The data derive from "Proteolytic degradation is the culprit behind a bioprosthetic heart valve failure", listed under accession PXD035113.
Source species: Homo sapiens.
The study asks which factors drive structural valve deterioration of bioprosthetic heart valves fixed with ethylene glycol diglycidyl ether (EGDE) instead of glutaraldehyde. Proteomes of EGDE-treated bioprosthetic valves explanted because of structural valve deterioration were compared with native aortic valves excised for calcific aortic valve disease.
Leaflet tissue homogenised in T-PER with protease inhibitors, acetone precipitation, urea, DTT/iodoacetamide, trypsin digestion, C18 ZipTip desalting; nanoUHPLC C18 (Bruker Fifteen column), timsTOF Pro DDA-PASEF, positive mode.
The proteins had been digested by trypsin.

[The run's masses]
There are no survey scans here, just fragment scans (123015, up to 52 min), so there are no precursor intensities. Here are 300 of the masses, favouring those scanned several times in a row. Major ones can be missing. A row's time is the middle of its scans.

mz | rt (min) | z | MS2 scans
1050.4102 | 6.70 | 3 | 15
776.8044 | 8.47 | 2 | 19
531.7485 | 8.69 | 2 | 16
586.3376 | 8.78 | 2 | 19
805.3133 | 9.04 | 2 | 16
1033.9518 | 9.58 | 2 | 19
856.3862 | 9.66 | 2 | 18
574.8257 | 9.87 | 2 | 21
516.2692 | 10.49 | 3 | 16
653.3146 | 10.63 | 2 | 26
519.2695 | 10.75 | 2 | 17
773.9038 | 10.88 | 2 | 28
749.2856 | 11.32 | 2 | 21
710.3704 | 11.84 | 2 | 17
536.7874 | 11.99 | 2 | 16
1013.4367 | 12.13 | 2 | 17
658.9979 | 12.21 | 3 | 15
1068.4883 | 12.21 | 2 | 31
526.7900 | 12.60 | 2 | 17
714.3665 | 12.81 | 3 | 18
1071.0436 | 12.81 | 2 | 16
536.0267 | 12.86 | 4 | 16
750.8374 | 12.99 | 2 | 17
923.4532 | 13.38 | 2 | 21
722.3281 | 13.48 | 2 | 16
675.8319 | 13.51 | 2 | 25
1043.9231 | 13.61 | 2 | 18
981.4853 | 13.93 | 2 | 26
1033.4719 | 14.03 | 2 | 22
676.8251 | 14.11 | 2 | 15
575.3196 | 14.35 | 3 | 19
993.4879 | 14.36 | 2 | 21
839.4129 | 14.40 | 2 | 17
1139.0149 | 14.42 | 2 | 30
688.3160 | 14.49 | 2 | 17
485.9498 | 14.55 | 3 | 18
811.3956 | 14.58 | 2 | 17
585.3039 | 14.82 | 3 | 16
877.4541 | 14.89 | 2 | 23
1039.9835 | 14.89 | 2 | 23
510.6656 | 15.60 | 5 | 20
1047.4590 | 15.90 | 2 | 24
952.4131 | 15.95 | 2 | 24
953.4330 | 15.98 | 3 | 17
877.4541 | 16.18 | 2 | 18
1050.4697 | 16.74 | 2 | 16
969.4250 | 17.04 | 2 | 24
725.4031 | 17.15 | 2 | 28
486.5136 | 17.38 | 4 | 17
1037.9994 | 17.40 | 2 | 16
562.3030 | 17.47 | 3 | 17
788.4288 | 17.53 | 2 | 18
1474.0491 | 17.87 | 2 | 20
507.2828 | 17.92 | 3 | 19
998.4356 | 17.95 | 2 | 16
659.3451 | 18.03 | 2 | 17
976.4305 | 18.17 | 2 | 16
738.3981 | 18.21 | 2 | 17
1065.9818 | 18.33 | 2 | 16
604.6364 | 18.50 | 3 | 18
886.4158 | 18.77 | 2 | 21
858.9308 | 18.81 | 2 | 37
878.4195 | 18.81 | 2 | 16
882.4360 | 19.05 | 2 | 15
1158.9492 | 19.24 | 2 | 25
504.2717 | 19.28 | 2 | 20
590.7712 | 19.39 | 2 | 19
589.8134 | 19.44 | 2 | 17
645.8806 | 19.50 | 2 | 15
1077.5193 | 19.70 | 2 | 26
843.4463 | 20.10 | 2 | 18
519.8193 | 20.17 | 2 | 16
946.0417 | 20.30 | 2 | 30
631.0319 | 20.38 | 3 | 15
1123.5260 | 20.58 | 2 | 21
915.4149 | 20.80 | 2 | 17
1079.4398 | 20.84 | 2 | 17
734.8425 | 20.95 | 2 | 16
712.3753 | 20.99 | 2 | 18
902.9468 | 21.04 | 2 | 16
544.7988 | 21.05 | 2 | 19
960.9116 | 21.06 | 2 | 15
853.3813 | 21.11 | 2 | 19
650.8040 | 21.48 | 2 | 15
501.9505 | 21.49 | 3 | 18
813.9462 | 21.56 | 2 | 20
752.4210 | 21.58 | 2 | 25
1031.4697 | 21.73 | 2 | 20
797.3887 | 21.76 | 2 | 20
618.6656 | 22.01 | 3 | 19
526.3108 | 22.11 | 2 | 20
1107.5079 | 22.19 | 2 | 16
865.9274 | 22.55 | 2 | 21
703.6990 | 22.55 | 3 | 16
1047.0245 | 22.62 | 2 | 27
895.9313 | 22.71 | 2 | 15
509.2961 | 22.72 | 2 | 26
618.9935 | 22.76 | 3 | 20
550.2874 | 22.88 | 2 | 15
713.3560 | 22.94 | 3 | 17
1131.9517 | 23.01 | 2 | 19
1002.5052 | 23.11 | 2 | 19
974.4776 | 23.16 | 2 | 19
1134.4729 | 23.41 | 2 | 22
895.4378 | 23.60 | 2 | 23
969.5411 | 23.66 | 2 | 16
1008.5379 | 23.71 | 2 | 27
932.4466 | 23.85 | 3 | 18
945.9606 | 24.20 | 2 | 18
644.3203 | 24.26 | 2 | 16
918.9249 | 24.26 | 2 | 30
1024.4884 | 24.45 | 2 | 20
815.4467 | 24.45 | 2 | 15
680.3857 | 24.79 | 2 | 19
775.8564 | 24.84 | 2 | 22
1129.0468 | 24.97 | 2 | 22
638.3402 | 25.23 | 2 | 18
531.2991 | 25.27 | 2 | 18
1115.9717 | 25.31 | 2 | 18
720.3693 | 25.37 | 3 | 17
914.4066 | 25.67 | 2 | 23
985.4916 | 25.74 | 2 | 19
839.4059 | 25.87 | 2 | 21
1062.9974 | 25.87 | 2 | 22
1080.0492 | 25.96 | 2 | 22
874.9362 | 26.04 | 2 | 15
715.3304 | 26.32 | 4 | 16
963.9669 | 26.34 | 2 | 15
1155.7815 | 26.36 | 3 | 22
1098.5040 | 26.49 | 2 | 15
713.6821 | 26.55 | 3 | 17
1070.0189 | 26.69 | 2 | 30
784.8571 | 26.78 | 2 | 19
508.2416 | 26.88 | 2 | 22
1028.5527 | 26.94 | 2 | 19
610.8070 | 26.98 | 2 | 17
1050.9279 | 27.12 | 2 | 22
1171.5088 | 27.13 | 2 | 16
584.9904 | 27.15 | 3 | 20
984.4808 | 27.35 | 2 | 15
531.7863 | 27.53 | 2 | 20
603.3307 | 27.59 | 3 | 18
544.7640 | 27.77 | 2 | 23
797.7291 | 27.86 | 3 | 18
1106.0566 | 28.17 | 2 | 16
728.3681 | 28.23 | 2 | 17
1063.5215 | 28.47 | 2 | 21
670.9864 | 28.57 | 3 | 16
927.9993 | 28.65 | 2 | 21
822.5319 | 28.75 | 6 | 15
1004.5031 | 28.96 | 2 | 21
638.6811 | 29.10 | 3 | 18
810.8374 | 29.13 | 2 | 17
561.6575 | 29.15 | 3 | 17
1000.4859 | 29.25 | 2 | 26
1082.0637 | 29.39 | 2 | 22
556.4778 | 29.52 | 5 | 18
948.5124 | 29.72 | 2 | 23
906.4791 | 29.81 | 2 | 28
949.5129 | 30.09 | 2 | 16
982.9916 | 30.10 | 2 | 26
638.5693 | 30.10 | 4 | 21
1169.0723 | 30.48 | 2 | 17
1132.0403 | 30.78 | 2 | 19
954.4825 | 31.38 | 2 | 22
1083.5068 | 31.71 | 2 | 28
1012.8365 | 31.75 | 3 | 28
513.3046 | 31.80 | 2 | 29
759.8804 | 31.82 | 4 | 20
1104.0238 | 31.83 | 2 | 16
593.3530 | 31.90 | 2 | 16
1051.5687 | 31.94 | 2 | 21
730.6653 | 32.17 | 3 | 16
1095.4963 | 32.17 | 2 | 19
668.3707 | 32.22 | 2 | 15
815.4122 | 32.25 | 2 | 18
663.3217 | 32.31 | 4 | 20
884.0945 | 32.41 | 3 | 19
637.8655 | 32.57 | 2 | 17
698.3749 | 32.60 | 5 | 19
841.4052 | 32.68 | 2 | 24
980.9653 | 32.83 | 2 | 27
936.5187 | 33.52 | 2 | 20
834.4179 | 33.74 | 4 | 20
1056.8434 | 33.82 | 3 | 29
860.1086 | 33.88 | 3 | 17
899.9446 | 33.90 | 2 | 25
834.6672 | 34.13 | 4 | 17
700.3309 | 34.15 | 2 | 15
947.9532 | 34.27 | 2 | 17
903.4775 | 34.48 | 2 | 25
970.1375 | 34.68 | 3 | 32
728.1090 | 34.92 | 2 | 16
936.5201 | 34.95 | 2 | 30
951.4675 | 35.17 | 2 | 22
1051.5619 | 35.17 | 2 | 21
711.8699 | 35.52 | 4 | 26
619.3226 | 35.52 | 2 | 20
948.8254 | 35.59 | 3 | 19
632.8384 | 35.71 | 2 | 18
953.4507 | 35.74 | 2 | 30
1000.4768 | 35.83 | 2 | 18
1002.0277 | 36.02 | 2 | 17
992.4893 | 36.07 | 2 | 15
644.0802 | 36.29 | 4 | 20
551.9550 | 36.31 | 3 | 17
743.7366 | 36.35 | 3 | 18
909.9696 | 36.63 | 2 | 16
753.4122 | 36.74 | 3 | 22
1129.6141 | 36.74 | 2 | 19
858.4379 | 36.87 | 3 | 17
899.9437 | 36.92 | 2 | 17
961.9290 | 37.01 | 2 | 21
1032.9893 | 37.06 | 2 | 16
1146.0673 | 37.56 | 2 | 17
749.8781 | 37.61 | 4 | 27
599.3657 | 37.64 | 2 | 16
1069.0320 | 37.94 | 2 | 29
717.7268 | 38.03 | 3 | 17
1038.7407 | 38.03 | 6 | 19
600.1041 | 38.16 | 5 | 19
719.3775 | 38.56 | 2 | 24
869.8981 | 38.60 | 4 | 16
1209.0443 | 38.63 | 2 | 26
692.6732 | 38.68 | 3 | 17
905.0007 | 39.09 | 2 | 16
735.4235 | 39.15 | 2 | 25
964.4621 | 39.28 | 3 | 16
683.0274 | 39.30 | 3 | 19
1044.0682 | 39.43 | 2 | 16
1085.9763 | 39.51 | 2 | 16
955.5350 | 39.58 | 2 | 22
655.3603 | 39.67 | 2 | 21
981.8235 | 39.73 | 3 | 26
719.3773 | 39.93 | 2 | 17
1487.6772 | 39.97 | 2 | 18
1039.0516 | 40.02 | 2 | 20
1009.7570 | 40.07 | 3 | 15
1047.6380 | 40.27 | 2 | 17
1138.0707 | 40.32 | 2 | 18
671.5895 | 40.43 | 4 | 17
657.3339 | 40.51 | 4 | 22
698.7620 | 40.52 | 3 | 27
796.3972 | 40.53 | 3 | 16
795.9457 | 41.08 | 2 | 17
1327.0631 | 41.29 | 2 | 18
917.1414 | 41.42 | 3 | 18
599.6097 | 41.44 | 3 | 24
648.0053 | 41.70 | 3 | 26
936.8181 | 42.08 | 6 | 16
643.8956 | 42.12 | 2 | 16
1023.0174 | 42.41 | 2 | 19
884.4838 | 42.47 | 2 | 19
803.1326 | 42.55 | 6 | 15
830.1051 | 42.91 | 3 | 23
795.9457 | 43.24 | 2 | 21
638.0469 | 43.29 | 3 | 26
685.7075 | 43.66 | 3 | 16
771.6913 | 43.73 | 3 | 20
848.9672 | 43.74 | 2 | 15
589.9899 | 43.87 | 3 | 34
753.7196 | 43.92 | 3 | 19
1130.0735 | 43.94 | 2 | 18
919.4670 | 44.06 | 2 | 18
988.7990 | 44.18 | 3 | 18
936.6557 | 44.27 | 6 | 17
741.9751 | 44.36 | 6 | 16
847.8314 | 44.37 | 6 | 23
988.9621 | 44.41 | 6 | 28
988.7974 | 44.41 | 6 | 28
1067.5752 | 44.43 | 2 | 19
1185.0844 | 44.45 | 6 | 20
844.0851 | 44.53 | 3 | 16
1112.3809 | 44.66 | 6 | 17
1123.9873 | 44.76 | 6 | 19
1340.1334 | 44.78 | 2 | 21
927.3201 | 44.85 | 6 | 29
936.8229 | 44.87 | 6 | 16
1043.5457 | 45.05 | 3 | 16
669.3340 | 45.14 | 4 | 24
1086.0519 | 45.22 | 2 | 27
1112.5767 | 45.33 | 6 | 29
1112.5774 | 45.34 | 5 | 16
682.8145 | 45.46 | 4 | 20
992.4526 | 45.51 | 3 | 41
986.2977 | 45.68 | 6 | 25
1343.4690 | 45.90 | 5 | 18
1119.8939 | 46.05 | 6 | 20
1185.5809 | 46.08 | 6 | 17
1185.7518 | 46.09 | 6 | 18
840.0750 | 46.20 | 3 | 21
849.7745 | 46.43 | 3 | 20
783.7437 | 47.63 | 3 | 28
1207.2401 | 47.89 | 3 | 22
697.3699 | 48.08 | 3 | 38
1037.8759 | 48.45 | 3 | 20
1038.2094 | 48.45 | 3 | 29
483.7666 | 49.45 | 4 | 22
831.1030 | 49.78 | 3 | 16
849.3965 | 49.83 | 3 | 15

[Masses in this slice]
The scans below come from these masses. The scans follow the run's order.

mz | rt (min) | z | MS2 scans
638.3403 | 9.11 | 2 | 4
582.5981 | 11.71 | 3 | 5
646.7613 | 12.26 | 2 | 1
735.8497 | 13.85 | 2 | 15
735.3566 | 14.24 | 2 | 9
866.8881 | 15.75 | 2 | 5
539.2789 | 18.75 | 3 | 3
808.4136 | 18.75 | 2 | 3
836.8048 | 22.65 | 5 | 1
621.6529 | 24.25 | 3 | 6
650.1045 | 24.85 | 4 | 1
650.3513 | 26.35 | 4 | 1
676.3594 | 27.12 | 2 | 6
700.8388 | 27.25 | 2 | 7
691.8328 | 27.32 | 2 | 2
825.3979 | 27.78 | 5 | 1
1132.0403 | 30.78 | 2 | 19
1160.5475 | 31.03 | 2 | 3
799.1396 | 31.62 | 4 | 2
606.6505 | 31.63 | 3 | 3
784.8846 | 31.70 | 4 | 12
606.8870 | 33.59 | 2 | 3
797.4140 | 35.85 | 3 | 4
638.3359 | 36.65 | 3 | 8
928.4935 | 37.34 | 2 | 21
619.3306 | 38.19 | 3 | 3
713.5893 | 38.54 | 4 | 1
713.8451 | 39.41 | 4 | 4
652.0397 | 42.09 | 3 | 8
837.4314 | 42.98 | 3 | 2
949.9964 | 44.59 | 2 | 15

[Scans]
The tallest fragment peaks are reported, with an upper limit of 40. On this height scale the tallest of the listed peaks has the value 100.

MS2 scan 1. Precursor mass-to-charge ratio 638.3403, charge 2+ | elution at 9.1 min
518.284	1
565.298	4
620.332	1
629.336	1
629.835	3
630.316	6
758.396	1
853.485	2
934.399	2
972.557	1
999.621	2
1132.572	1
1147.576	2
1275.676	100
Interpretation: C(+57.02)REALKLEEK 60%; or none of these 40%
Peak assignments:
518.284	1	y(4)
565.298	4	b(9)^2
620.332	1	?
629.336	1	precursor-H2O^2
629.835	3	precursor-NH3^2
630.316	6	?
758.396	1	b(6)
853.485	2	b(7)-H2O
934.399	2	?
972.557	1	?
999.621	2	?
1132.572	1	?
1147.576	2	?
1275.676	100	precursor

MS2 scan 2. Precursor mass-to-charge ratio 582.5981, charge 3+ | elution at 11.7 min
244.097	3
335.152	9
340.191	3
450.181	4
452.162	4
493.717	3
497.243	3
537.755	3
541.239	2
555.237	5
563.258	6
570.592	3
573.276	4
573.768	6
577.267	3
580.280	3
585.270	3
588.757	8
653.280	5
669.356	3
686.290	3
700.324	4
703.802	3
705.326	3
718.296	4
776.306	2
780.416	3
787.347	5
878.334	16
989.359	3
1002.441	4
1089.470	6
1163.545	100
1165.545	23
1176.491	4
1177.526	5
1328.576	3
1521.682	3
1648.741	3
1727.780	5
Interpretation: PELTESSGSASHIDC(+57.02)R 99%
Peak assignments:
244.097	3	?
335.152	9	y(2)
340.191	3	b(3)
450.181	4	y(3)
452.162	4	?
493.717	3	?
497.243	3	?
537.755	3	?
541.239	2	?
555.237	5	?
563.258	6	y(4)
570.592	3	?
573.276	4	?
573.768	6	?
577.267	3	?
580.280	3	?
585.270	3	?
588.757	8	y(11)^2
653.280	5	y(12)^2
669.356	3	?
686.290	3	?
700.324	4	y(5)
703.802	3	y(13)^2
705.326	3	?
718.296	4	?
776.306	2	?
780.416	3	?
787.347	5	y(6)
878.334	16	?
989.359	3	?
1002.441	4	y(9)
1089.470	6	y(10)
1163.545	100	?
1165.545	23	?
1176.491	4	y(11)
1177.526	5	?
1328.576	3	?
1521.682	3	?
1648.741	3	y(15)
1727.780	5	?

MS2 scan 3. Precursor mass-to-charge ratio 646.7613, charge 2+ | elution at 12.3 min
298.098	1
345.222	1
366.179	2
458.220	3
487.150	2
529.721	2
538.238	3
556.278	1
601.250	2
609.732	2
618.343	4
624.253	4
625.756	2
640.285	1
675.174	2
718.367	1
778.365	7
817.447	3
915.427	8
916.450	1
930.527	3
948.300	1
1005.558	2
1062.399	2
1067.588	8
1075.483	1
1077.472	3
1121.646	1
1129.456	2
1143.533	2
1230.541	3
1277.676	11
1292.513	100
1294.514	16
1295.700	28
Interpretation: (+57.02)-C(+57.02)C(+57.02)HC(+57.02)C(+57.02)LLGR 40%; or none of these 60%
Peak assignments:
298.098	1	?
345.222	1	y(3)
366.179	2	?
458.220	3	y(7)^2
487.150	2	a(3)
529.721	2	y(8)-NH3^2
538.238	3	y(8)^2
556.278	1	?
601.250	2	?
609.732	2	?
618.343	4	y(5)
624.253	4	?
625.756	2	?
640.285	1	?
675.174	2	b(4)
718.367	1	?
778.365	7	y(6)
817.447	3	?
915.427	8	y(7)
916.450	1	?
930.527	3	?
948.300	1	b(6)
1005.558	2	?
1062.399	2	?
1067.588	8	?
1075.483	1	?
1077.472	3	?
1121.646	1	?
1129.456	2	?
1143.533	2	?
1230.541	3	?
1277.676	11	?
1292.513	100	precursor
1294.514	16	?
1295.700	28	?

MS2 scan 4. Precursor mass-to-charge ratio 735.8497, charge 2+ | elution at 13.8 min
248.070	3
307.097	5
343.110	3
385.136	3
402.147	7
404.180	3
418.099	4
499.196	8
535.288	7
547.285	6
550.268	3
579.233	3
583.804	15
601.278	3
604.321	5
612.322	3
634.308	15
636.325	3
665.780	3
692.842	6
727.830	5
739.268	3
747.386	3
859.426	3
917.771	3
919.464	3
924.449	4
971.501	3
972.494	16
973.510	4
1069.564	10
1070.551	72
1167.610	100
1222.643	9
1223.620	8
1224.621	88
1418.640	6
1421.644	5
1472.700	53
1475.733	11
Interpretation: SC(+57.02)GPPPQLSN(+0.98)GEVK 80%; or none of these 20%
Peak assignments:
248.070	3	b(2)
307.097	5	?
343.110	3	?
385.136	3	?
402.147	7	b(4)
404.180	3	?
418.099	4	?
499.196	8	b(5)
535.288	7	y(10)^2
547.285	6	?
550.268	3	?
579.233	3	?
583.804	15	y(11)^2
601.278	3	?
604.321	5	?
612.322	3	y(12)^2
634.308	15	y(6)
636.325	3	?
665.780	3	?
692.842	6	?
727.830	5	?
739.268	3	?
747.386	3	y(7)
859.426	3	?
917.771	3	?
919.464	3	?
924.449	4	?
971.501	3	?
972.494	16	y(9)
973.510	4	?
1069.564	10	y(10)
1070.551	72	?
1167.610	100	?
1222.643	9	?
1223.620	8	y(12)
1224.621	88	?
1418.640	6	?
1421.644	5	?
1472.700	53	?
1475.733	11	?

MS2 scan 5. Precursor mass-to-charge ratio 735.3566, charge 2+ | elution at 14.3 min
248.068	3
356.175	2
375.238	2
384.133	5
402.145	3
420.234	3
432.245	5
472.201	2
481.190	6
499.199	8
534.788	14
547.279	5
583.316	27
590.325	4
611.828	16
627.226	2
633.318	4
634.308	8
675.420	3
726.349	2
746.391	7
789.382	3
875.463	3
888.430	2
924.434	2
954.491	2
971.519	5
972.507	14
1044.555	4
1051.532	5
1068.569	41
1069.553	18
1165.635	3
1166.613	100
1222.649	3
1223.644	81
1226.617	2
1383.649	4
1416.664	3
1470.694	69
Interpretation: SC(+57.02)GPPPQLSNGEVK 99%
Peak assignments:
248.068	3	b(2)
356.175	2	?
375.238	2	?
384.133	5	b(4)-H2O
402.145	3	b(4)
420.234	3	?
432.245	5	y(4)
472.201	2	?
481.190	6	b(5)-H2O
499.199	8	b(5)
534.788	14	y(10)^2
547.279	5	?
583.316	27	y(11)^2
590.325	4	?
611.828	16	y(12)^2
627.226	2	?
633.318	4	y(6)
634.308	8	?
675.420	3	?
726.349	2	precursor-H2O^2
746.391	7	?
789.382	3	?
875.463	3	?
888.430	2	?
924.434	2	b(9)
954.491	2	y(9)-NH3
971.519	5	y(9)
972.507	14	?
1044.555	4	?
1051.532	5	y(10)-NH3
1068.569	41	y(10)
1069.553	18	?
1165.635	3	y(11)
1166.613	100	?
1222.649	3	y(12)
1223.644	81	?
1226.617	2	?
1383.649	4	?
1416.664	3	?
1470.694	69	?

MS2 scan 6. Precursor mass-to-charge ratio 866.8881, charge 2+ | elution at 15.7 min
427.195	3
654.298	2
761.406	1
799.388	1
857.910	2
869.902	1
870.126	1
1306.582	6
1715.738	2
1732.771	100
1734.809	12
Interpretation: STTHPGADLQENFC(+57.02)R 60%; or none of these 40%
Peak assignments:
427.195	3	b(4)
654.298	2	?
761.406	1	?
799.388	1	?
857.910	2	?
869.902	1	?
870.126	1	?
1306.582	6	y(11)
1715.738	2	?
1732.771	100	precursor
1734.809	12	?

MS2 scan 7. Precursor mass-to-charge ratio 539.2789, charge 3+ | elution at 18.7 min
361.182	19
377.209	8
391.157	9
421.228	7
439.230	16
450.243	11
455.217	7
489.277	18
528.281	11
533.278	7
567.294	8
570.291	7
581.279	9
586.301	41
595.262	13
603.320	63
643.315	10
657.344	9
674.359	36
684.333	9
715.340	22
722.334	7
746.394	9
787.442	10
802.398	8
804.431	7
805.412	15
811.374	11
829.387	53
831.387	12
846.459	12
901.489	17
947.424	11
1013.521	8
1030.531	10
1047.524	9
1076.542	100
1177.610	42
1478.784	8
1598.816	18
Interpretation: HSTIFENLANKADR 99%
Peak assignments:
361.182	19	y(3)
377.209	8	?
391.157	9	?
421.228	7	?
439.230	16	b(4)
450.243	11	?
455.217	7	?
489.277	18	y(4)
528.281	11	?
533.278	7	precursor-H2O^3
567.294	8	?
570.291	7	?
581.279	9	?
586.301	41	b(5)
595.262	13	?
603.320	63	y(5)
643.315	10	?
657.344	9	y(6)-NH3
674.359	36	y(6)
684.333	9	?
715.340	22	b(6)
722.334	7	?
746.394	9	?
787.442	10	y(7)
802.398	8	?
804.431	7	?
805.412	15	?
811.374	11	b(7)-H2O
829.387	53	b(7)
831.387	12	?
846.459	12	?
901.489	17	y(8)
947.424	11	?
1013.521	8	b(9)
1030.531	10	y(9)
1047.524	9	?
1076.542	100	?
1177.610	42	y(10)
1478.784	8	y(13)
1598.816	18	?

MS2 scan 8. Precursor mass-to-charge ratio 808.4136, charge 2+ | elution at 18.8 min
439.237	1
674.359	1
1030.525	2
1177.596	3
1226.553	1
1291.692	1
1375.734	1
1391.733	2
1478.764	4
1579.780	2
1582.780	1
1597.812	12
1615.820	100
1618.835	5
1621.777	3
The same neutral mass as scan 7, at another charge and at about the same time. Recurring here: scan 7's b(4), y(6), y(9), y(10) and y(13).
Interpretation: HSTIFENLANKADR 90%
Peak assignments:
439.237	1	b(4)
674.359	1	y(6)
1030.525	2	y(9)
1177.596	3	y(10)
1226.553	1	?
1291.692	1	?
1375.734	1	?
1391.733	2	y(12)
1478.764	4	y(13)
1579.780	2	?
1582.780	1	?
1597.812	12	?
1615.820	100	precursor
1618.835	5	?
1621.777	3	?

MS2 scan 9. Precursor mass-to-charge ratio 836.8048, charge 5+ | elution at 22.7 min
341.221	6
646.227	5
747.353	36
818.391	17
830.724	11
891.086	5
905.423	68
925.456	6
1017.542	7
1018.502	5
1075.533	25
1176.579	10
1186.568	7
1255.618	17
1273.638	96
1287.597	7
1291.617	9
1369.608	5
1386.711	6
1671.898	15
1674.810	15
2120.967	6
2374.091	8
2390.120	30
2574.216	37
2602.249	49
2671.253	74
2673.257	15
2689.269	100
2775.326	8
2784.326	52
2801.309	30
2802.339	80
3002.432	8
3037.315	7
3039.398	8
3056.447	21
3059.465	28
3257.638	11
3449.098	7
Interpretation: (+57.02)-IVAC(+57.02)ASYKPSREESSSGSSHAVMDISLPTGISANEEDLK 25%; or none of these 75%
Peak assignments:
341.221	6	b(3)
646.227	5	?
747.353	36	y(6)
818.391	17	y(7)
830.724	11	?
891.086	5	?
905.423	68	y(8)
925.456	6	?
1017.542	7	?
1018.502	5	y(9)
1075.533	25	y(10)
1176.579	10	y(11)
1186.568	7	?
1255.618	17	y(12)-H2O
1273.638	96	y(12)
1287.597	7	?
1291.617	9	?
1369.608	5	?
1386.711	6	y(13)
1671.898	15	?
1674.810	15	?
2120.967	6	?
2374.091	8	?
2390.120	30	?
2574.216	37	?
2602.249	49	?
2671.253	74	?
2673.257	15	?
2689.269	100	b(25)-H2O
2775.326	8	?
2784.326	52	?
2801.309	30	?
2802.339	80	?
3002.432	8	?
3037.315	7	?
3039.398	8	?
3056.447	21	?
3059.465	28	?
3257.638	11	?
3449.098	7	?

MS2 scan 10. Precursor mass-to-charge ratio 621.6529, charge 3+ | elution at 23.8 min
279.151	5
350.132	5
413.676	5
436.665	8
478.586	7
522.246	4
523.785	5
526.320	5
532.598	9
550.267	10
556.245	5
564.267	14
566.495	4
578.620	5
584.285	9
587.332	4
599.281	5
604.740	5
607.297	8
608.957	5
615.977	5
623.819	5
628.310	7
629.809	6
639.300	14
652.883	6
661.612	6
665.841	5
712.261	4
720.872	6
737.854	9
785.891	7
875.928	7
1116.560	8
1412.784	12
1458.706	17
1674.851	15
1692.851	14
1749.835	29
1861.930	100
Interpretation: LGPHAGDVEGH(+57.02)LSFLEK 30%; or LGPHAGDVE(+57.02)GHLSFLEK 10%; or none of these 60%
Peak assignments for the first candidate:
279.151	5	?
350.132	5	?
413.676	5	?
436.665	8	?
478.586	7	?
522.246	4	?
523.785	5	?
526.320	5	?
532.598	9	y(14)^3
550.267	10	y(9)-NH3^2
556.245	5	?
564.267	14	b(11)^2
566.495	4	?
578.620	5	?
584.285	9	?
587.332	4	?
599.281	5	?
604.740	5	?
607.297	8	?
608.957	5	?
615.977	5	precursor-NH3^3
623.819	5	?
628.310	7	?
629.809	6	?
639.300	14	?
652.883	6	?
661.612	6	?
665.841	5	y(11)^2
712.261	4	?
720.872	6	y(13)-H2O^2
737.854	9	b(14)^2
785.891	7	?
875.928	7	?
1116.560	8	y(9)
1412.784	12	?
1458.706	17	y(13)
1674.851	15	y(15)-H2O
1692.851	14	y(15)
1749.835	29	y(16)
1861.930	100	?

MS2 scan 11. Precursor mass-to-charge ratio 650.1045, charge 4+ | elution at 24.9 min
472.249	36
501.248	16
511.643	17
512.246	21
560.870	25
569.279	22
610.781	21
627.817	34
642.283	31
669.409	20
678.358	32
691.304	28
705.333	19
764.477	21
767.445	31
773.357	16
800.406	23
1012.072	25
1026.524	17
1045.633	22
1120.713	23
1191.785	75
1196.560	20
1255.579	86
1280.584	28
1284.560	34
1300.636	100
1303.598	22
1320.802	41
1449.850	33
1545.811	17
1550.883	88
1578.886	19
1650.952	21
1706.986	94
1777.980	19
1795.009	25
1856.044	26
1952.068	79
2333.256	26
Interpretation: VFSNGADLSGVTEEAPLKLSKAVHK 90%
Peak assignments:
472.249	36	?
501.248	16	?
511.643	17	?
512.246	21	?
560.870	25	y(10)^2
569.279	22	?
610.781	21	?
627.817	34	?
642.283	31	?
669.409	20	y(6)
678.358	32	?
691.304	28	b(7)
705.333	19	?
764.477	21	y(7)-H2O
767.445	31	y(14)-NH3^2
773.357	16	?
800.406	23	?
1012.072	25	?
1026.524	17	?
1045.633	22	?
1120.713	23	y(10)
1191.785	75	?
1196.560	20	?
1255.579	86	?
1280.584	28	?
1284.560	34	?
1300.636	100	?
1303.598	22	?
1320.802	41	y(12)
1449.850	33	y(13)
1545.811	17	?
1550.883	88	y(14)
1578.886	19	?
1650.952	21	?
1706.986	94	y(16)
1777.980	19	?
1795.009	25	?
1856.044	26	?
1952.068	79	?
2333.256	26	y(23)-H2O

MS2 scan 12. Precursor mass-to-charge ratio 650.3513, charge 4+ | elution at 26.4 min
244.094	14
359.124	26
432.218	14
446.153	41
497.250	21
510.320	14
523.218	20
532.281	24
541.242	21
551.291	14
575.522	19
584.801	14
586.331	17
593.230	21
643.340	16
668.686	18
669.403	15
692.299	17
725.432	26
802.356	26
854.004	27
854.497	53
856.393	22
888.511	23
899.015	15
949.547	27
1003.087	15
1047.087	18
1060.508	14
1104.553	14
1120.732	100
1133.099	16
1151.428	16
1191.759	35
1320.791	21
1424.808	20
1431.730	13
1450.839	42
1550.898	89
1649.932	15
Relative to scan 11, this peptide measures about 0.99 Da heavier. The peaks in common include that scan's y(6), y(10), y(12) and y(14). Moved by the same mass: scan 11's b(7) to 692.299.
Interpretation: VFSN(+0.98)GADLSGVTEEAPLKLSKAVHK 80%; or none of these 20%
Peak assignments:
244.094	14	int. N(+0.98)GA
359.124	26	int. N(+0.98)GAD
432.218	14	?
446.153	41	?
497.250	21	?
510.320	14	?
523.218	20	?
532.281	24	?
541.242	21	?
551.291	14	?
575.522	19	?
584.801	14	?
586.331	17	?
593.230	21	?
643.340	16	?
668.686	18	?
669.403	15	y(6)
692.299	17	b(7)
725.432	26	y(13)^2
802.356	26	?
854.004	27	y(16)^2
854.497	53	?
856.393	22	?
888.511	23	y(17)-H2O^2
899.015	15	?
949.547	27	?
1003.087	15	?
1047.087	18	y(20)^2
1060.508	14	?
1104.553	14	?
1120.732	100	y(10)
1133.099	16	y(22)^2
1151.428	16	?
1191.759	35	y(11)
1320.791	21	y(12)
1424.808	20	?
1431.730	13	?
1450.839	42	?
1550.898	89	y(14)
1649.932	15	y(15)

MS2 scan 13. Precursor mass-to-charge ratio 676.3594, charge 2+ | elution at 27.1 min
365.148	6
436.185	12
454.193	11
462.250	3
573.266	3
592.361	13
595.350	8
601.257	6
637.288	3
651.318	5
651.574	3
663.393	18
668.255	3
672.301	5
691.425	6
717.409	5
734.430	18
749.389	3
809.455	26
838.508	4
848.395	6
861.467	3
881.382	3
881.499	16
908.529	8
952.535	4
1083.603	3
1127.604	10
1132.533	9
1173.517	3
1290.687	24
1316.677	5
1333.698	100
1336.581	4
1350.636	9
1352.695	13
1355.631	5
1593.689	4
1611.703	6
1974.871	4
Interpretation: QPSSAFAAFVK(+43.01)R 40%; or none of these 60%
Peak assignments:
365.148	6	?
436.185	12	?
454.193	11	b(5)-NH3
462.250	3	?
573.266	3	?
592.361	13	y(4)
595.350	8	?
601.257	6	b(6)-NH3
637.288	3	?
651.318	5	?
651.574	3	?
663.393	18	y(5)
668.255	3	?
672.301	5	b(7)-NH3
691.425	6	?
717.409	5	y(6)-NH3
734.430	18	y(6)
749.389	3	?
809.455	26	?
838.508	4	?
848.395	6	?
861.467	3	?
881.382	3	?
881.499	16	y(7)
908.529	8	?
952.535	4	y(8)
1083.603	3	?
1127.604	10	?
1132.533	9	?
1173.517	3	?
1290.687	24	?
1316.677	5	?
1333.698	100	?
1336.581	4	?
1350.636	9	?
1352.695	13	?
1355.631	5	?
1593.689	4	?
1611.703	6	?
1974.871	4	?

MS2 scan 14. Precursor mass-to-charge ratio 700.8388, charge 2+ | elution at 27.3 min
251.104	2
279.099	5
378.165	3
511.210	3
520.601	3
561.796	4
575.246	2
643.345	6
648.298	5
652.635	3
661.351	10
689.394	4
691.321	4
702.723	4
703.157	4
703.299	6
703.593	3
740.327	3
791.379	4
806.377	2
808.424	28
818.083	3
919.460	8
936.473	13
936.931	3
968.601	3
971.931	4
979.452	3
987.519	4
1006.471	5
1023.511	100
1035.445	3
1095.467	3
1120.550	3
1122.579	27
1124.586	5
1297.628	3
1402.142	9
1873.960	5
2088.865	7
Interpretation: DYVSQFEGSALGK 90%
Peak assignments:
251.104	2	a(2)
279.099	5	b(2)
378.165	3	b(3)
511.210	3	?
520.601	3	?
561.796	4	y(11)^2
575.246	2	b(5)-H2O
643.345	6	y(7)-H2O
648.298	5	?
652.635	3	?
661.351	10	y(7)
689.394	4	?
691.321	4	?
702.723	4	?
703.157	4	?
703.299	6	?
703.593	3	?
740.327	3	b(6)
791.379	4	y(8)-NH3
806.377	2	?
808.424	28	y(8)
818.083	3	?
919.460	8	y(9)-NH3
936.473	13	y(9)
936.931	3	?
968.601	3	?
971.931	4	?
979.452	3	?
987.519	4	?
1006.471	5	y(10)-NH3
1023.511	100	y(10)
1035.445	3	?
1095.467	3	?
1120.550	3	?
1122.579	27	y(11)
1124.586	5	?
1297.628	3	?
1402.142	9	?
1873.960	5	?
2088.865	7	?

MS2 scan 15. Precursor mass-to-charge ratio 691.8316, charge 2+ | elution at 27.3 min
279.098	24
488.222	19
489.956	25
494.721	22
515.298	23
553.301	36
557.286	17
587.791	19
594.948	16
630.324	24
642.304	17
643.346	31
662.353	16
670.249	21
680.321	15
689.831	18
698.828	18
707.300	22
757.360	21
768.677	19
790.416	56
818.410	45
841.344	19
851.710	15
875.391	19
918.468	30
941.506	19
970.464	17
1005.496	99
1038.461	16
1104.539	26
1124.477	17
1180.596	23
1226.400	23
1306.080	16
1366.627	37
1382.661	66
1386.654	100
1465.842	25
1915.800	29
Interpretation: DYVSQFEGS(-18.01)ALGK 20%; or DYVSQFE(-18.01)GSALGK 15%; or none of these 65%
Peak assignments for the first candidate:
279.098	24	b(2)
488.222	19	?
489.956	25	?
494.721	22	?
515.298	23	?
553.301	36	?
557.286	17	?
587.791	19	?
594.948	16	?
630.324	24	?
642.304	17	?
643.346	31	y(7)
662.353	16	?
670.249	21	?
680.321	15	?
689.831	18	?
698.828	18	?
707.300	22	?
757.360	21	?
768.677	19	?
790.416	56	y(8)
818.410	45	?
841.344	19	?
851.710	15	?
875.391	19	?
918.468	30	y(9)
941.506	19	?
970.464	17	?
1005.496	99	y(10)
1038.461	16	?
1104.539	26	?
1124.477	17	?
1180.596	23	?
1226.400	23	?
1306.080	16	?
1366.627	37	?
1382.661	66	precursor
1386.654	100	?
1465.842	25	?
1915.800	29	?

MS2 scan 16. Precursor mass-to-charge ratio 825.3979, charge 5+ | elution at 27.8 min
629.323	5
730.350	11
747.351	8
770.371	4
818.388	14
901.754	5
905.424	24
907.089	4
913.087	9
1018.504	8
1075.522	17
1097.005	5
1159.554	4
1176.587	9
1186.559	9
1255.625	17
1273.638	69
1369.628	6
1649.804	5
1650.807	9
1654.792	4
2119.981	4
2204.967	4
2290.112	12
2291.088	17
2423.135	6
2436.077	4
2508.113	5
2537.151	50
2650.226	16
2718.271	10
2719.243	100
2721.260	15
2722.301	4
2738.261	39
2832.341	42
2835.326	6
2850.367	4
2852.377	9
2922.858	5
Interpretation: IVAC(+57.02)ASYKPSREESSSGSSHAVMDISLPTGISANEEDLK 90%
Peak assignments:
629.323	5	?
730.350	11	?
747.351	8	y(6)
770.371	4	?
818.388	14	y(7)
901.754	5	?
905.424	24	y(8)
907.089	4	?
913.087	9	b(26)^3
1018.504	8	y(9)
1075.522	17	y(10)
1097.005	5	?
1159.554	4	y(11)-NH3
1176.587	9	y(11)
1186.559	9	?
1255.625	17	y(12)-H2O
1273.638	69	y(12)
1369.628	6	?
1649.804	5	?
1650.807	9	?
1654.792	4	?
2119.981	4	?
2204.967	4	?
2290.112	12	?
2291.088	17	b(22)
2423.135	6	?
2436.077	4	?
2508.113	5	?
2537.151	50	b(24)
2650.226	16	b(25)
2718.271	10	?
2719.243	100	b(26)-H2O
2721.260	15	?
2722.301	4	?
2738.261	39	?
2832.341	42	b(27)-H2O
2835.326	6	?
2850.367	4	b(27)
2852.377	9	?
2922.858	5	?

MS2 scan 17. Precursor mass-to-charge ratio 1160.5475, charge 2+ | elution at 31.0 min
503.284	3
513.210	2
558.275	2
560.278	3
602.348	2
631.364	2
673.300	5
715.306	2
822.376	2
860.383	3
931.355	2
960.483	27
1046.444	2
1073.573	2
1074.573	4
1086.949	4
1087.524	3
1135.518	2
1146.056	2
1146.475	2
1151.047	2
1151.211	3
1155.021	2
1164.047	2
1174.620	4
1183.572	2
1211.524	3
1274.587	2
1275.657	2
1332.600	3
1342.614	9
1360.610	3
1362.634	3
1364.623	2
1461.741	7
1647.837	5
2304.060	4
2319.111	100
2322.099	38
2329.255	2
Interpretation: (+57.02)-IQC(+57.02)VDGEWTTLPTC(+57.02)VEQVK 70%; or none of these 30%
Peak assignments:
503.284	3	y(4)
513.210	2	?
558.275	2	b(4)
560.278	3	?
602.348	2	y(5)
631.364	2	?
673.300	5	b(5)
715.306	2	int. PTC(+57.02)VEQ
822.376	2	?
860.383	3	?
931.355	2	?
960.483	27	y(8)
1046.444	2	?
1073.573	2	y(9)
1074.573	4	?
1086.949	4	?
1087.524	3	?
1135.518	2	?
1146.056	2	?
1146.475	2	b(9)
1151.047	2	?
1151.211	3	?
1155.021	2	?
1164.047	2	?
1174.620	4	y(10)
1183.572	2	?
1211.524	3	?
1274.587	2	?
1275.657	2	y(11)
1332.600	3	?
1342.614	9	b(11)-H2O
1360.610	3	b(11)
1362.634	3	?
1364.623	2	?
1461.741	7	y(12)
1647.837	5	y(14)
2304.060	4	?
2319.111	100	?
2322.099	38	?
2329.255	2	?

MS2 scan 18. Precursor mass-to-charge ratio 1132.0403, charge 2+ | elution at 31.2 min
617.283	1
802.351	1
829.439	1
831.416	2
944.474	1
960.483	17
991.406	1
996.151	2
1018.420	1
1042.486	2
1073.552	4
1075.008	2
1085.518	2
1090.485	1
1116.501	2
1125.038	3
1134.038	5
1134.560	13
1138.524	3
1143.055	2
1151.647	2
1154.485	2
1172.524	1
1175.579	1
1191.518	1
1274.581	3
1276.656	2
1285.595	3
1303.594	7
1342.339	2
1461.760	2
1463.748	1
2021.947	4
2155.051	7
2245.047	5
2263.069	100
Interpretation: IQC(+57.02)VDGEWTTLPTC(+57.02)VEQVK 60%; or none of these 40%
Peak assignments:
617.283	1	?
802.351	1	b(7)
829.439	1	?
831.416	2	?
944.474	1	?
960.483	17	y(8)
991.406	1	?
996.151	2	?
1018.420	1	?
1042.486	2	?
1073.552	4	y(9)
1075.008	2	?
1085.518	2	?
1090.485	1	?
1116.501	2	?
1125.038	3	?
1134.038	5	?
1134.560	13	?
1138.524	3	?
1143.055	2	?
1151.647	2	?
1154.485	2	?
1172.524	1	b(10)-H2O
1175.579	1	?
1191.518	1	?
1274.581	3	?
1276.656	2	?
1285.595	3	b(11)-H2O
1303.594	7	b(11)
1342.339	2	?
1461.760	2	y(12)
1463.748	1	?
2021.947	4	y(17)
2155.051	7	?
2245.047	5	?
2263.069	100	?

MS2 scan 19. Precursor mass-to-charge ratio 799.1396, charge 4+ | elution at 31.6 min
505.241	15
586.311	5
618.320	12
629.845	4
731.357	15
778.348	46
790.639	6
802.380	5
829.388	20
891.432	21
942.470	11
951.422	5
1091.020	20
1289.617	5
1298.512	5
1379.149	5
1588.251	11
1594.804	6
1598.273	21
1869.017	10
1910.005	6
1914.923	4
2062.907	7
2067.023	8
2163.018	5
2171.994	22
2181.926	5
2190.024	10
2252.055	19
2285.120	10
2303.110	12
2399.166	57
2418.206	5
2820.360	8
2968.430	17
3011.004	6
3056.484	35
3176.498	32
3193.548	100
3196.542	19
Interpretation: HSTIFENLANK(+57.02)ADRDQYELLC(+57.02)LDNTR 15%; or HSTIFENLANKAD(+57.02)RDQYELLC(+57.02)LDNTR 10%; or HSTIFENLANKADRD(+57.02)QYELLC(+57.02)LDNTR 10%; or HSTIFENLANKADRDQYE(+57.02)LLC(+57.02)LDNTR 5%; or none of these 60%
Peak assignments for the first candidate:
505.241	15	y(4)
586.311	5	?
618.320	12	y(5)
629.845	4	?
731.357	15	?
778.348	46	y(6)
790.639	6	?
802.380	5	?
829.388	20	b(7)
891.432	21	y(7)
942.470	11	b(8)
951.422	5	?
1091.020	20	y(17)^2
1289.617	5	?
1298.512	5	?
1379.149	5	?
1588.251	11	?
1594.804	6	?
1598.273	21	?
1869.017	10	?
1910.005	6	?
1914.923	4	?
2062.907	7	?
2067.023	8	y(16)
2163.018	5	y(17)-H2O
2171.994	22	b(18)-H2O
2181.926	5	?
2190.024	10	b(18)
2252.055	19	y(18)
2285.120	10	b(19)-H2O
2303.110	12	b(19)
2399.166	57	b(20)-NH3
2418.206	5	?
2820.360	8	?
2968.430	17	?
3011.004	6	?
3056.484	35	y(25)
3176.498	32	?
3193.548	100	precursor
3196.542	19	?

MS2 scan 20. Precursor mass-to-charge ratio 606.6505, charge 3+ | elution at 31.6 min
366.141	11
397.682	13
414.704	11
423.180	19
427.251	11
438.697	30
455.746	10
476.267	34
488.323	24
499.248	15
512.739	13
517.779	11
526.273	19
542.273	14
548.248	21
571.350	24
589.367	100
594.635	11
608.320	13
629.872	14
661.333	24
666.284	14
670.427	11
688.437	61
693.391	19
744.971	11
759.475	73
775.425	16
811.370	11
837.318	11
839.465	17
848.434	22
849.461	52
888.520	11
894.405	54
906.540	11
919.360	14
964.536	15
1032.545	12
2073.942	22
Interpretation: QEPSQGTTT(-18.01)FAVTSILR 10%; or QEPSQGTT(-18.01)TFAVTSILR 10%; or QEPSQGT(-18.01)TTFAVTSILR 10%; or QEPS(-18.01)QGTTTFAVTSILR 5%; or none of these 65%
Peak assignments for the first candidate:
366.141	11	?
397.682	13	?
414.704	11	?
423.180	19	?
427.251	11	?
438.697	30	?
455.746	10	?
476.267	34	?
488.323	24	y(4)
499.248	15	?
512.739	13	?
517.779	11	?
526.273	19	?
542.273	14	?
548.248	21	?
571.350	24	y(5)-H2O
589.367	100	y(5)
594.635	11	?
608.320	13	?
629.872	14	?
661.333	24	?
666.284	14	?
670.427	11	y(6)-H2O
688.437	61	y(6)
693.391	19	?
744.971	11	?
759.475	73	y(7)
775.425	16	?
811.370	11	b(8)-H2O
837.318	11	?
839.465	17	?
848.434	22	?
849.461	52	?
888.520	11	y(8)-H2O
894.405	54	b(9)-H2O
906.540	11	y(8)
919.360	14	?
964.536	15	?
1032.545	12	?
2073.942	22	?

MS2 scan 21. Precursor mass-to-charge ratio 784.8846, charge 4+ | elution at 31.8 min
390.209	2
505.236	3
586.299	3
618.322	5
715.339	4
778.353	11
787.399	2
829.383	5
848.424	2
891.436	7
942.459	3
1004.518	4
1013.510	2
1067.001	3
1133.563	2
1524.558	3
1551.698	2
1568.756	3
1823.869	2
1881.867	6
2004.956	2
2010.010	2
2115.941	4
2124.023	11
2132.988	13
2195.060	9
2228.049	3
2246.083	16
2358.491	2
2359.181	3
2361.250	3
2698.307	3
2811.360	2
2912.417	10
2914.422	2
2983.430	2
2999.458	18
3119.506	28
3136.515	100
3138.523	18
Against scan 7, this peptide measures about 1520.69 Da heavier. Shared peaks include scan 7's b(5), b(6), b(7) and b(9). Shifted by that mass: that scan's y(3) to 1881.867 (y(15) here), y(4) to 2010.010 (y(16) here), y(5) to 2124.023 (y(17) here), y(6) to 2195.060 (y(18) here), y(10) to 2698.307 (y(22) here).
Interpretation: HSTIFENLANKADRDQYELLC(+57.02)LDNTR 99%
Peak assignments:
390.209	2	y(3)
505.236	3	y(4)
586.299	3	b(5)
618.322	5	y(5)
715.339	4	b(6)
778.353	11	y(6)
787.399	2	?
829.383	5	b(7)
848.424	2	y(13)^2
891.436	7	y(7)
942.459	3	b(8)
1004.518	4	y(8)
1013.510	2	b(9)
1067.001	3	b(18)^2
1133.563	2	y(9)
1524.558	3	?
1551.698	2	?
1568.756	3	precursor^2
1823.869	2	b(16)-NH3
1881.867	6	y(15)
2004.956	2	?
2010.010	2	y(16)
2115.941	4	b(18)-NH3
2124.023	11	y(17)
2132.988	13	b(18)
2195.060	9	y(18)
2228.049	3	b(19)-H2O
2246.083	16	b(19)
2358.491	2	?
2359.181	3	b(20)
2361.250	3	?
2698.307	3	y(22)
2811.360	2	y(23)
2912.417	10	y(24)
2914.422	2	?
2983.430	2	?
2999.458	18	y(25)
3119.506	28	?
3136.515	100	precursor
3138.523	18	?

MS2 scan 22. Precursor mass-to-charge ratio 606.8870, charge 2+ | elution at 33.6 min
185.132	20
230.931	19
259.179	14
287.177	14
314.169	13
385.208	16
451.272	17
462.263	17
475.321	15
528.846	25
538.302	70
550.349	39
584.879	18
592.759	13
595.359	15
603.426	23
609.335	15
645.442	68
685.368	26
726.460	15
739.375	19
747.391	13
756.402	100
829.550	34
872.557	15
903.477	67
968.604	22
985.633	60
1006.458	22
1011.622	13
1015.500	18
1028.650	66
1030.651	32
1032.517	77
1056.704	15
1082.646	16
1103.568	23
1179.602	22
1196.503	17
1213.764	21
Interpretation: IAGVNIK(+43.01)TLLK 30%; or IAGVNIKTLLK(+43.01) 5%; or none of these 65%
Peak assignments for the first candidate:
185.132	20	b(2)
230.931	19	?
259.179	14	?
287.177	14	?
314.169	13	?
385.208	16	?
451.272	17	?
462.263	17	?
475.321	15	?
528.846	25	?
538.302	70	?
550.349	39	y(10)^2
584.879	18	?
592.759	13	?
595.359	15	?
603.426	23	?
609.335	15	?
645.442	68	y(5)
685.368	26	?
726.460	15	?
739.375	19	?
747.391	13	?
756.402	100	?
829.550	34	?
872.557	15	y(7)
903.477	67	?
968.604	22	?
985.633	60	?
1006.458	22	?
1011.622	13	y(9)-NH3
1015.500	18	?
1028.650	66	y(9)
1030.651	32	?
1032.517	77	?
1056.704	15	?
1082.646	16	y(10)-NH3
1103.568	23	?
1179.602	22	?
1196.503	17	?
1213.764	21	?

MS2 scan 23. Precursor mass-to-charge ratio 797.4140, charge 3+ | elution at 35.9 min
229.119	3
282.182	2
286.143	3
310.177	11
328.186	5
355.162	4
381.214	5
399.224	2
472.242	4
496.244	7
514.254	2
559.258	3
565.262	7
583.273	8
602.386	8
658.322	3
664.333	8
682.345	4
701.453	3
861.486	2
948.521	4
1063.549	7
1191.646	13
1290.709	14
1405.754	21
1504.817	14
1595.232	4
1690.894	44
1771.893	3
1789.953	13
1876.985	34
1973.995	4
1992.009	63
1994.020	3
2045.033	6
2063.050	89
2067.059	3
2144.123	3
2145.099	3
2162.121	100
Interpretation: EVVADSVWVDVKDSC(+57.02)VGSLVVK 99%
Peak assignments:
229.119	3	b(2)
282.182	2	?
286.143	3	?
310.177	11	b(3)-H2O
328.186	5	b(3)
355.162	4	?
381.214	5	b(4)-H2O
399.224	2	b(4)
472.242	4	?
496.244	7	b(5)-H2O
514.254	2	b(5)
559.258	3	?
565.262	7	?
583.273	8	b(6)-H2O
602.386	8	y(6)
658.322	3	?
664.333	8	?
682.345	4	b(7)-H2O
701.453	3	y(7)
861.486	2	y(8)
948.521	4	y(9)
1063.549	7	y(10)
1191.646	13	y(11)
1290.709	14	y(12)
1405.754	21	y(13)
1504.817	14	y(14)
1595.232	4	?
1690.894	44	y(15)
1771.893	3	?
1789.953	13	y(16)
1876.985	34	y(17)
1973.995	4	y(18)-H2O
1992.009	63	y(18)
1994.020	3	?
2045.033	6	y(19)-H2O
2063.050	89	y(19)
2067.059	3	?
2144.123	3	y(20)-H2O
2145.099	3	y(20)-NH3
2162.121	100	y(20)

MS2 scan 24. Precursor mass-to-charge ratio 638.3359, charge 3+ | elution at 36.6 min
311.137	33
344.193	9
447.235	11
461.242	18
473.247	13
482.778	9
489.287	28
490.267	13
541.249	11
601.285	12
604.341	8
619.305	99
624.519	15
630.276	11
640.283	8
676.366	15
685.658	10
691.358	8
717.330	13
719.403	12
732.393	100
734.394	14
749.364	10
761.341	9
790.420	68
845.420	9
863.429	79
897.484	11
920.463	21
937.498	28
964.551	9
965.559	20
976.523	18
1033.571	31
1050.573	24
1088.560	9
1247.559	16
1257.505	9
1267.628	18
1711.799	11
Interpretation: (+57.02)-FNKPFVFLMIEQNTK 40%; or FNK(+57.02)PFVFLMIEQNTK 25%; or none of these 35%
Peak assignments for the first candidate:
311.137	33	?
344.193	9	y(3)-H2O
447.235	11	b(3)
461.242	18	?
473.247	13	?
482.778	9	?
489.287	28	?
490.267	13	y(4)
541.249	11	?
601.285	12	y(5)-H2O
604.341	8	?
619.305	99	y(5)
624.519	15	?
630.276	11	?
640.283	8	?
676.366	15	y(11)-H2O^2
685.658	10	?
691.358	8	b(5)
717.330	13	?
719.403	12	?
732.393	100	y(6)
734.394	14	?
749.364	10	?
761.341	9	?
790.420	68	b(6)
845.420	9	y(7)-H2O
863.429	79	y(7)
897.484	11	?
920.463	21	b(7)-NH3
937.498	28	b(7)
964.551	9	?
965.559	20	?
976.523	18	y(8)
1033.571	31	b(8)-NH3
1050.573	24	b(8)
1088.560	9	?
1247.559	16	?
1257.505	9	?
1267.628	18	?
1711.799	11	?

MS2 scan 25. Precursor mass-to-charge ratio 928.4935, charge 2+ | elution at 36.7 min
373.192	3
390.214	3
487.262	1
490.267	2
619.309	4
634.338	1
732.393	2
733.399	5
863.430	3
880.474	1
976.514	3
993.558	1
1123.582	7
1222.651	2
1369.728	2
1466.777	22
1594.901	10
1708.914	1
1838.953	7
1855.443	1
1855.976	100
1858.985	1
Interpretation: FNKPFVFLMIEQNTK 99%
Peak assignments:
373.192	3	b(3)-NH3
390.214	3	b(3)
487.262	1	b(4)
490.267	2	y(4)
619.309	4	y(5)
634.338	1	b(5)
732.393	2	y(6)
733.399	5	b(6)
863.430	3	y(7)
880.474	1	b(7)
976.514	3	y(8)
993.558	1	b(8)
1123.582	7	y(9)
1222.651	2	y(10)
1369.728	2	y(11)
1466.777	22	y(12)
1594.901	10	?
1708.914	1	y(14)
1838.953	7	?
1855.443	1	?
1855.976	100	precursor
1858.985	1	?

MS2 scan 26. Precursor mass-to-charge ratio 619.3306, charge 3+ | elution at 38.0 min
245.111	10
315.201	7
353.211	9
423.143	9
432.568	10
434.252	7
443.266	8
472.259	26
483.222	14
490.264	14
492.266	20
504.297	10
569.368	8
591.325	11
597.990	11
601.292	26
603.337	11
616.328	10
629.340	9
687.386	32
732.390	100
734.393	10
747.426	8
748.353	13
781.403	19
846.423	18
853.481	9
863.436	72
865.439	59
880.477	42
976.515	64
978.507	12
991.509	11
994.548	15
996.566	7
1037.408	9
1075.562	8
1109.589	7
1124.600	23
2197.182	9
Same neutral mass as scan 25, in a different charge state. The peaks in common include scan 25's b(7), y(4), y(6), y(7) and y(8).
Interpretation: FNKPFVFLMIEQNTK 85%; or none of these 15%
Peak assignments:
245.111	10	?
315.201	7	?
353.211	9	?
423.143	9	?
432.568	10	?
434.252	7	?
443.266	8	?
472.259	26	y(4)-H2O
483.222	14	?
490.264	14	y(4)
492.266	20	?
504.297	10	?
569.368	8	?
591.325	11	?
597.990	11	?
601.292	26	y(5)-H2O
603.337	11	?
616.328	10	b(5)-H2O
629.340	9	?
687.386	32	?
732.390	100	y(6)
734.393	10	?
747.426	8	?
748.353	13	?
781.403	19	?
846.423	18	?
853.481	9	?
863.436	72	y(7)
865.439	59	?
880.477	42	b(7)
976.515	64	y(8)
978.507	12	?
991.509	11	?
994.548	15	?
996.566	7	?
1037.408	9	?
1075.562	8	?
1109.589	7	?
1124.600	23	b(9)
2197.182	9	?

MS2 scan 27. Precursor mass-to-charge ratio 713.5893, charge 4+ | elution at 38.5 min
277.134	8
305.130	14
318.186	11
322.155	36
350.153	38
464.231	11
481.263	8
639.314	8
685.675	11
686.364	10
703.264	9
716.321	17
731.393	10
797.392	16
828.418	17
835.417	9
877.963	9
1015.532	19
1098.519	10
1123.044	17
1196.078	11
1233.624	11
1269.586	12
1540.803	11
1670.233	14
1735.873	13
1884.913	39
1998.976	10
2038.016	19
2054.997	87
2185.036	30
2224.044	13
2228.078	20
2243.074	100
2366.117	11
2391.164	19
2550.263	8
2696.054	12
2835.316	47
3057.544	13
Interpretation: no peptide assigned

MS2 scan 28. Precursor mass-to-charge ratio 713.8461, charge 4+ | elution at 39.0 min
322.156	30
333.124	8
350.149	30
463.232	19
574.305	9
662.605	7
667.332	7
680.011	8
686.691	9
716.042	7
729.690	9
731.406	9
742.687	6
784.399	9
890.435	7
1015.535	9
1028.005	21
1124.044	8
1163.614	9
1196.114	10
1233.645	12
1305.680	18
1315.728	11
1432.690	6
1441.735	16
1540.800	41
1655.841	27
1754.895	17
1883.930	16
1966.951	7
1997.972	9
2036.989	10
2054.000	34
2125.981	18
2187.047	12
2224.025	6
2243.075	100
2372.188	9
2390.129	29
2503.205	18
Interpretation: WYLFGMGNEVDVHAAFFHGQALTNK 99%
Peak assignments:
322.156	30	a(2)
333.124	8	?
350.149	30	b(2)
463.232	19	b(3)
574.305	9	?
662.605	7	?
667.332	7	b(5)
680.011	8	?
686.691	9	?
716.042	7	?
729.690	9	?
731.406	9	y(7)
742.687	6	?
784.399	9	?
890.435	7	?
1015.535	9	y(9)
1028.005	21	y(19)^2
1124.044	8	?
1163.614	9	?
1196.114	10	?
1233.645	12	y(11)
1305.680	18	?
1315.728	11	?
1432.690	6	?
1441.735	16	y(13)
1540.800	41	y(14)
1655.841	27	y(15)
1754.895	17	y(16)
1883.930	16	y(17)
1966.951	7	?
1997.972	9	y(18)
2036.989	10	y(19)-H2O
2054.000	34	?
2125.981	18	?
2187.047	12	?
2224.025	6	?
2243.075	100	y(21)
2372.188	9	?
2390.129	29	y(22)
2503.205	18	y(23)

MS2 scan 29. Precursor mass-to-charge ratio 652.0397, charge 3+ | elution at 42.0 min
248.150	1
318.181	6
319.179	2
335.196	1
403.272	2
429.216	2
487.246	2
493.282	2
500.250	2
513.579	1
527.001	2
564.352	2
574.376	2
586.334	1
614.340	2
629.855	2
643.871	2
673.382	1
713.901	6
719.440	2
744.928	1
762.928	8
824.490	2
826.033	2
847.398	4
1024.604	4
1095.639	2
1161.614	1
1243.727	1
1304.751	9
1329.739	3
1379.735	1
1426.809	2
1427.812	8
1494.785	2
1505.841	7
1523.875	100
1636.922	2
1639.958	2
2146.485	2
Interpretation: VFAIPPSFASIFLTKSTK 90%
Peak assignments:
248.150	1	?
318.181	6	b(3)
319.179	2	?
335.196	1	y(3)
403.272	2	?
429.216	2	int. PPSF
487.246	2	?
493.282	2	?
500.250	2	int. PPSFA
513.579	1	?
527.001	2	?
564.352	2	?
574.376	2	?
586.334	1	?
614.340	2	?
629.855	2	?
643.871	2	?
673.382	1	?
713.901	6	y(13)^2
719.440	2	?
744.928	1	?
762.928	8	?
824.490	2	y(7)
826.033	2	?
847.398	4	?
1024.604	4	y(9)
1095.639	2	y(10)
1161.614	1	?
1243.727	1	?
1304.751	9	?
1329.739	3	y(12)
1379.735	1	?
1426.809	2	y(13)
1427.812	8	?
1494.785	2	?
1505.841	7	y(14)-H2O
1523.875	100	?
1636.922	2	y(15)
1639.958	2	?
2146.485	2	?

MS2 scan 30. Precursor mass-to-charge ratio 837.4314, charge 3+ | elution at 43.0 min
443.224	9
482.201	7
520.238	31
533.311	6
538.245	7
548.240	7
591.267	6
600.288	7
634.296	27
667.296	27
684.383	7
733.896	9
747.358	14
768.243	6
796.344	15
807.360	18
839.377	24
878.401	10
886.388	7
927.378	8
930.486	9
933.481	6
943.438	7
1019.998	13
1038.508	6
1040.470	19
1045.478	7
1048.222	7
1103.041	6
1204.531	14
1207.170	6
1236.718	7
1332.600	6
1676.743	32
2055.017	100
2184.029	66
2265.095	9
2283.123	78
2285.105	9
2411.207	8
Interpretation: unassigned

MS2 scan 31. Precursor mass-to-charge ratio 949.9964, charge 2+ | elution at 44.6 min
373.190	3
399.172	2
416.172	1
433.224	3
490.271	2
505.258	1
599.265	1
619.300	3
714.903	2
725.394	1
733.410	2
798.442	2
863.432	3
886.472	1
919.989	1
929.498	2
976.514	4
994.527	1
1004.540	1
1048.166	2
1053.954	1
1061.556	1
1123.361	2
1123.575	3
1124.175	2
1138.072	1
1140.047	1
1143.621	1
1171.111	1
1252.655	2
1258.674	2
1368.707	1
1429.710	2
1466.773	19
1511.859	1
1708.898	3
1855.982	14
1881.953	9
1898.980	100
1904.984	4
Relative to scan 25, the neutral mass is about 43.01 Da heavier. The peaks in common include scan 25's y(4), y(5), y(7), y(8), y(9), y(12) and y(14). Shifted by that mass: that scan's b(3) to 433.224.
Interpretation: (+43.01)-FNKPFVFLMIEQNTK 60%; or FNK(+43.01)PFVFLMIEQNTK 25%
Peak assignments for the first candidate:
373.190	3	?
399.172	2	?
416.172	1	?
433.224	3	b(3)
490.271	2	y(4)
505.258	1	?
599.265	1	?
619.300	3	y(5)
714.903	2	?
725.394	1	?
733.410	2	?
798.442	2	?
863.432	3	y(7)
886.472	1	?
919.989	1	?
929.498	2	?
976.514	4	y(8)
994.527	1	?
1004.540	1	?
1048.166	2	?
1053.954	1	?
1061.556	1	?
1123.361	2	?
1123.575	3	y(9)
1124.175	2	?
1138.072	1	?
1140.047	1	?
1143.621	1	?
1171.111	1	?
1252.655	2	?
1258.674	2	?
1368.707	1	?
1429.710	2	?
1466.773	19	y(12)
1511.859	1	?
1708.898	3	y(14)
1855.982	14	?
1881.953	9	?
1898.980	100	precursor
1904.984	4	?

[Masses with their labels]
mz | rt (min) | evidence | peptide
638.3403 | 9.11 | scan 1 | C(+57.02)REALKLEEK (uncertain)
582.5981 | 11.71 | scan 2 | PELTESSGSASHIDC(+57.02)R
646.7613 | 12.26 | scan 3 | (+57.02)-C(+57.02)C(+57.02)HC(+57.02)C(+57.02)LLGR (only a guess)
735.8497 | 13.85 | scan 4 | SC(+57.02)GPPPQLSN(+0.98)GEVK (uncertain)
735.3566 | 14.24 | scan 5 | SC(+57.02)GPPPQLSNGEVK
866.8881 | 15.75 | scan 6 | STTHPGADLQENFC(+57.02)R (uncertain)
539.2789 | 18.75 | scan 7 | HSTIFENLANKADR
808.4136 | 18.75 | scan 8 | HSTIFENLANKADR
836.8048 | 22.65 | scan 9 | (+57.02)-IVAC(+57.02)ASYKPSREESSSGSSHAVMDISLPTGISANEEDLK (only a guess)
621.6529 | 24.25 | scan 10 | LGPHAGDVEGH(+57.02)LSFLEK (only a guess)
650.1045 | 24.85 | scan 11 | VFSNGADLSGVTEEAPLKLSKAVHK
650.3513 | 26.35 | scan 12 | VFSN(+0.98)GADLSGVTEEAPLKLSKAVHK (uncertain)
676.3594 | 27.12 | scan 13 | QPSSAFAAFVK(+43.01)R (only a guess)
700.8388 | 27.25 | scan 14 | DYVSQFEGSALGK
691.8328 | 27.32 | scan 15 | DYVSQFEGS(-18.01)ALGK (only a guess)
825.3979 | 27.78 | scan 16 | IVAC(+57.02)ASYKPSREESSSGSSHAVMDISLPTGISANEEDLK
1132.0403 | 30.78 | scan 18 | IQC(+57.02)VDGEWTTLPTC(+57.02)VEQVK (uncertain)
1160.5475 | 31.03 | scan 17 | (+57.02)-IQC(+57.02)VDGEWTTLPTC(+57.02)VEQVK (uncertain)
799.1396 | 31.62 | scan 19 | HSTIFENLANK(+57.02)ADRDQYELLC(+57.02)LDNTR (only a guess)
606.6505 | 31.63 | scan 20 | QEPSQGTTT(-18.01)FAVTSILR (only a guess)
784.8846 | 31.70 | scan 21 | HSTIFENLANKADRDQYELLC(+57.02)LDNTR
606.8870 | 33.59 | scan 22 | IAGVNIK(+43.01)TLLK (only a guess)
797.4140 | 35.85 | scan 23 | EVVADSVWVDVKDSC(+57.02)VGSLVVK
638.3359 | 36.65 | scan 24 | (+57.02)-FNKPFVFLMIEQNTK (only a guess)
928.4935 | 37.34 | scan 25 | FNKPFVFLMIEQNTK
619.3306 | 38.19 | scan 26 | FNKPFVFLMIEQNTK
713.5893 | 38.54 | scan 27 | unassigned
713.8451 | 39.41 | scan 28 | WYLFGMGNEVDVHAAFFHGQALTNK
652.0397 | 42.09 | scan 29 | VFAIPPSFASIFLTKSTK
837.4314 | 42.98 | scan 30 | unassigned
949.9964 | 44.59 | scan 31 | (+43.01)-FNKPFVFLMIEQNTK (site uncertain)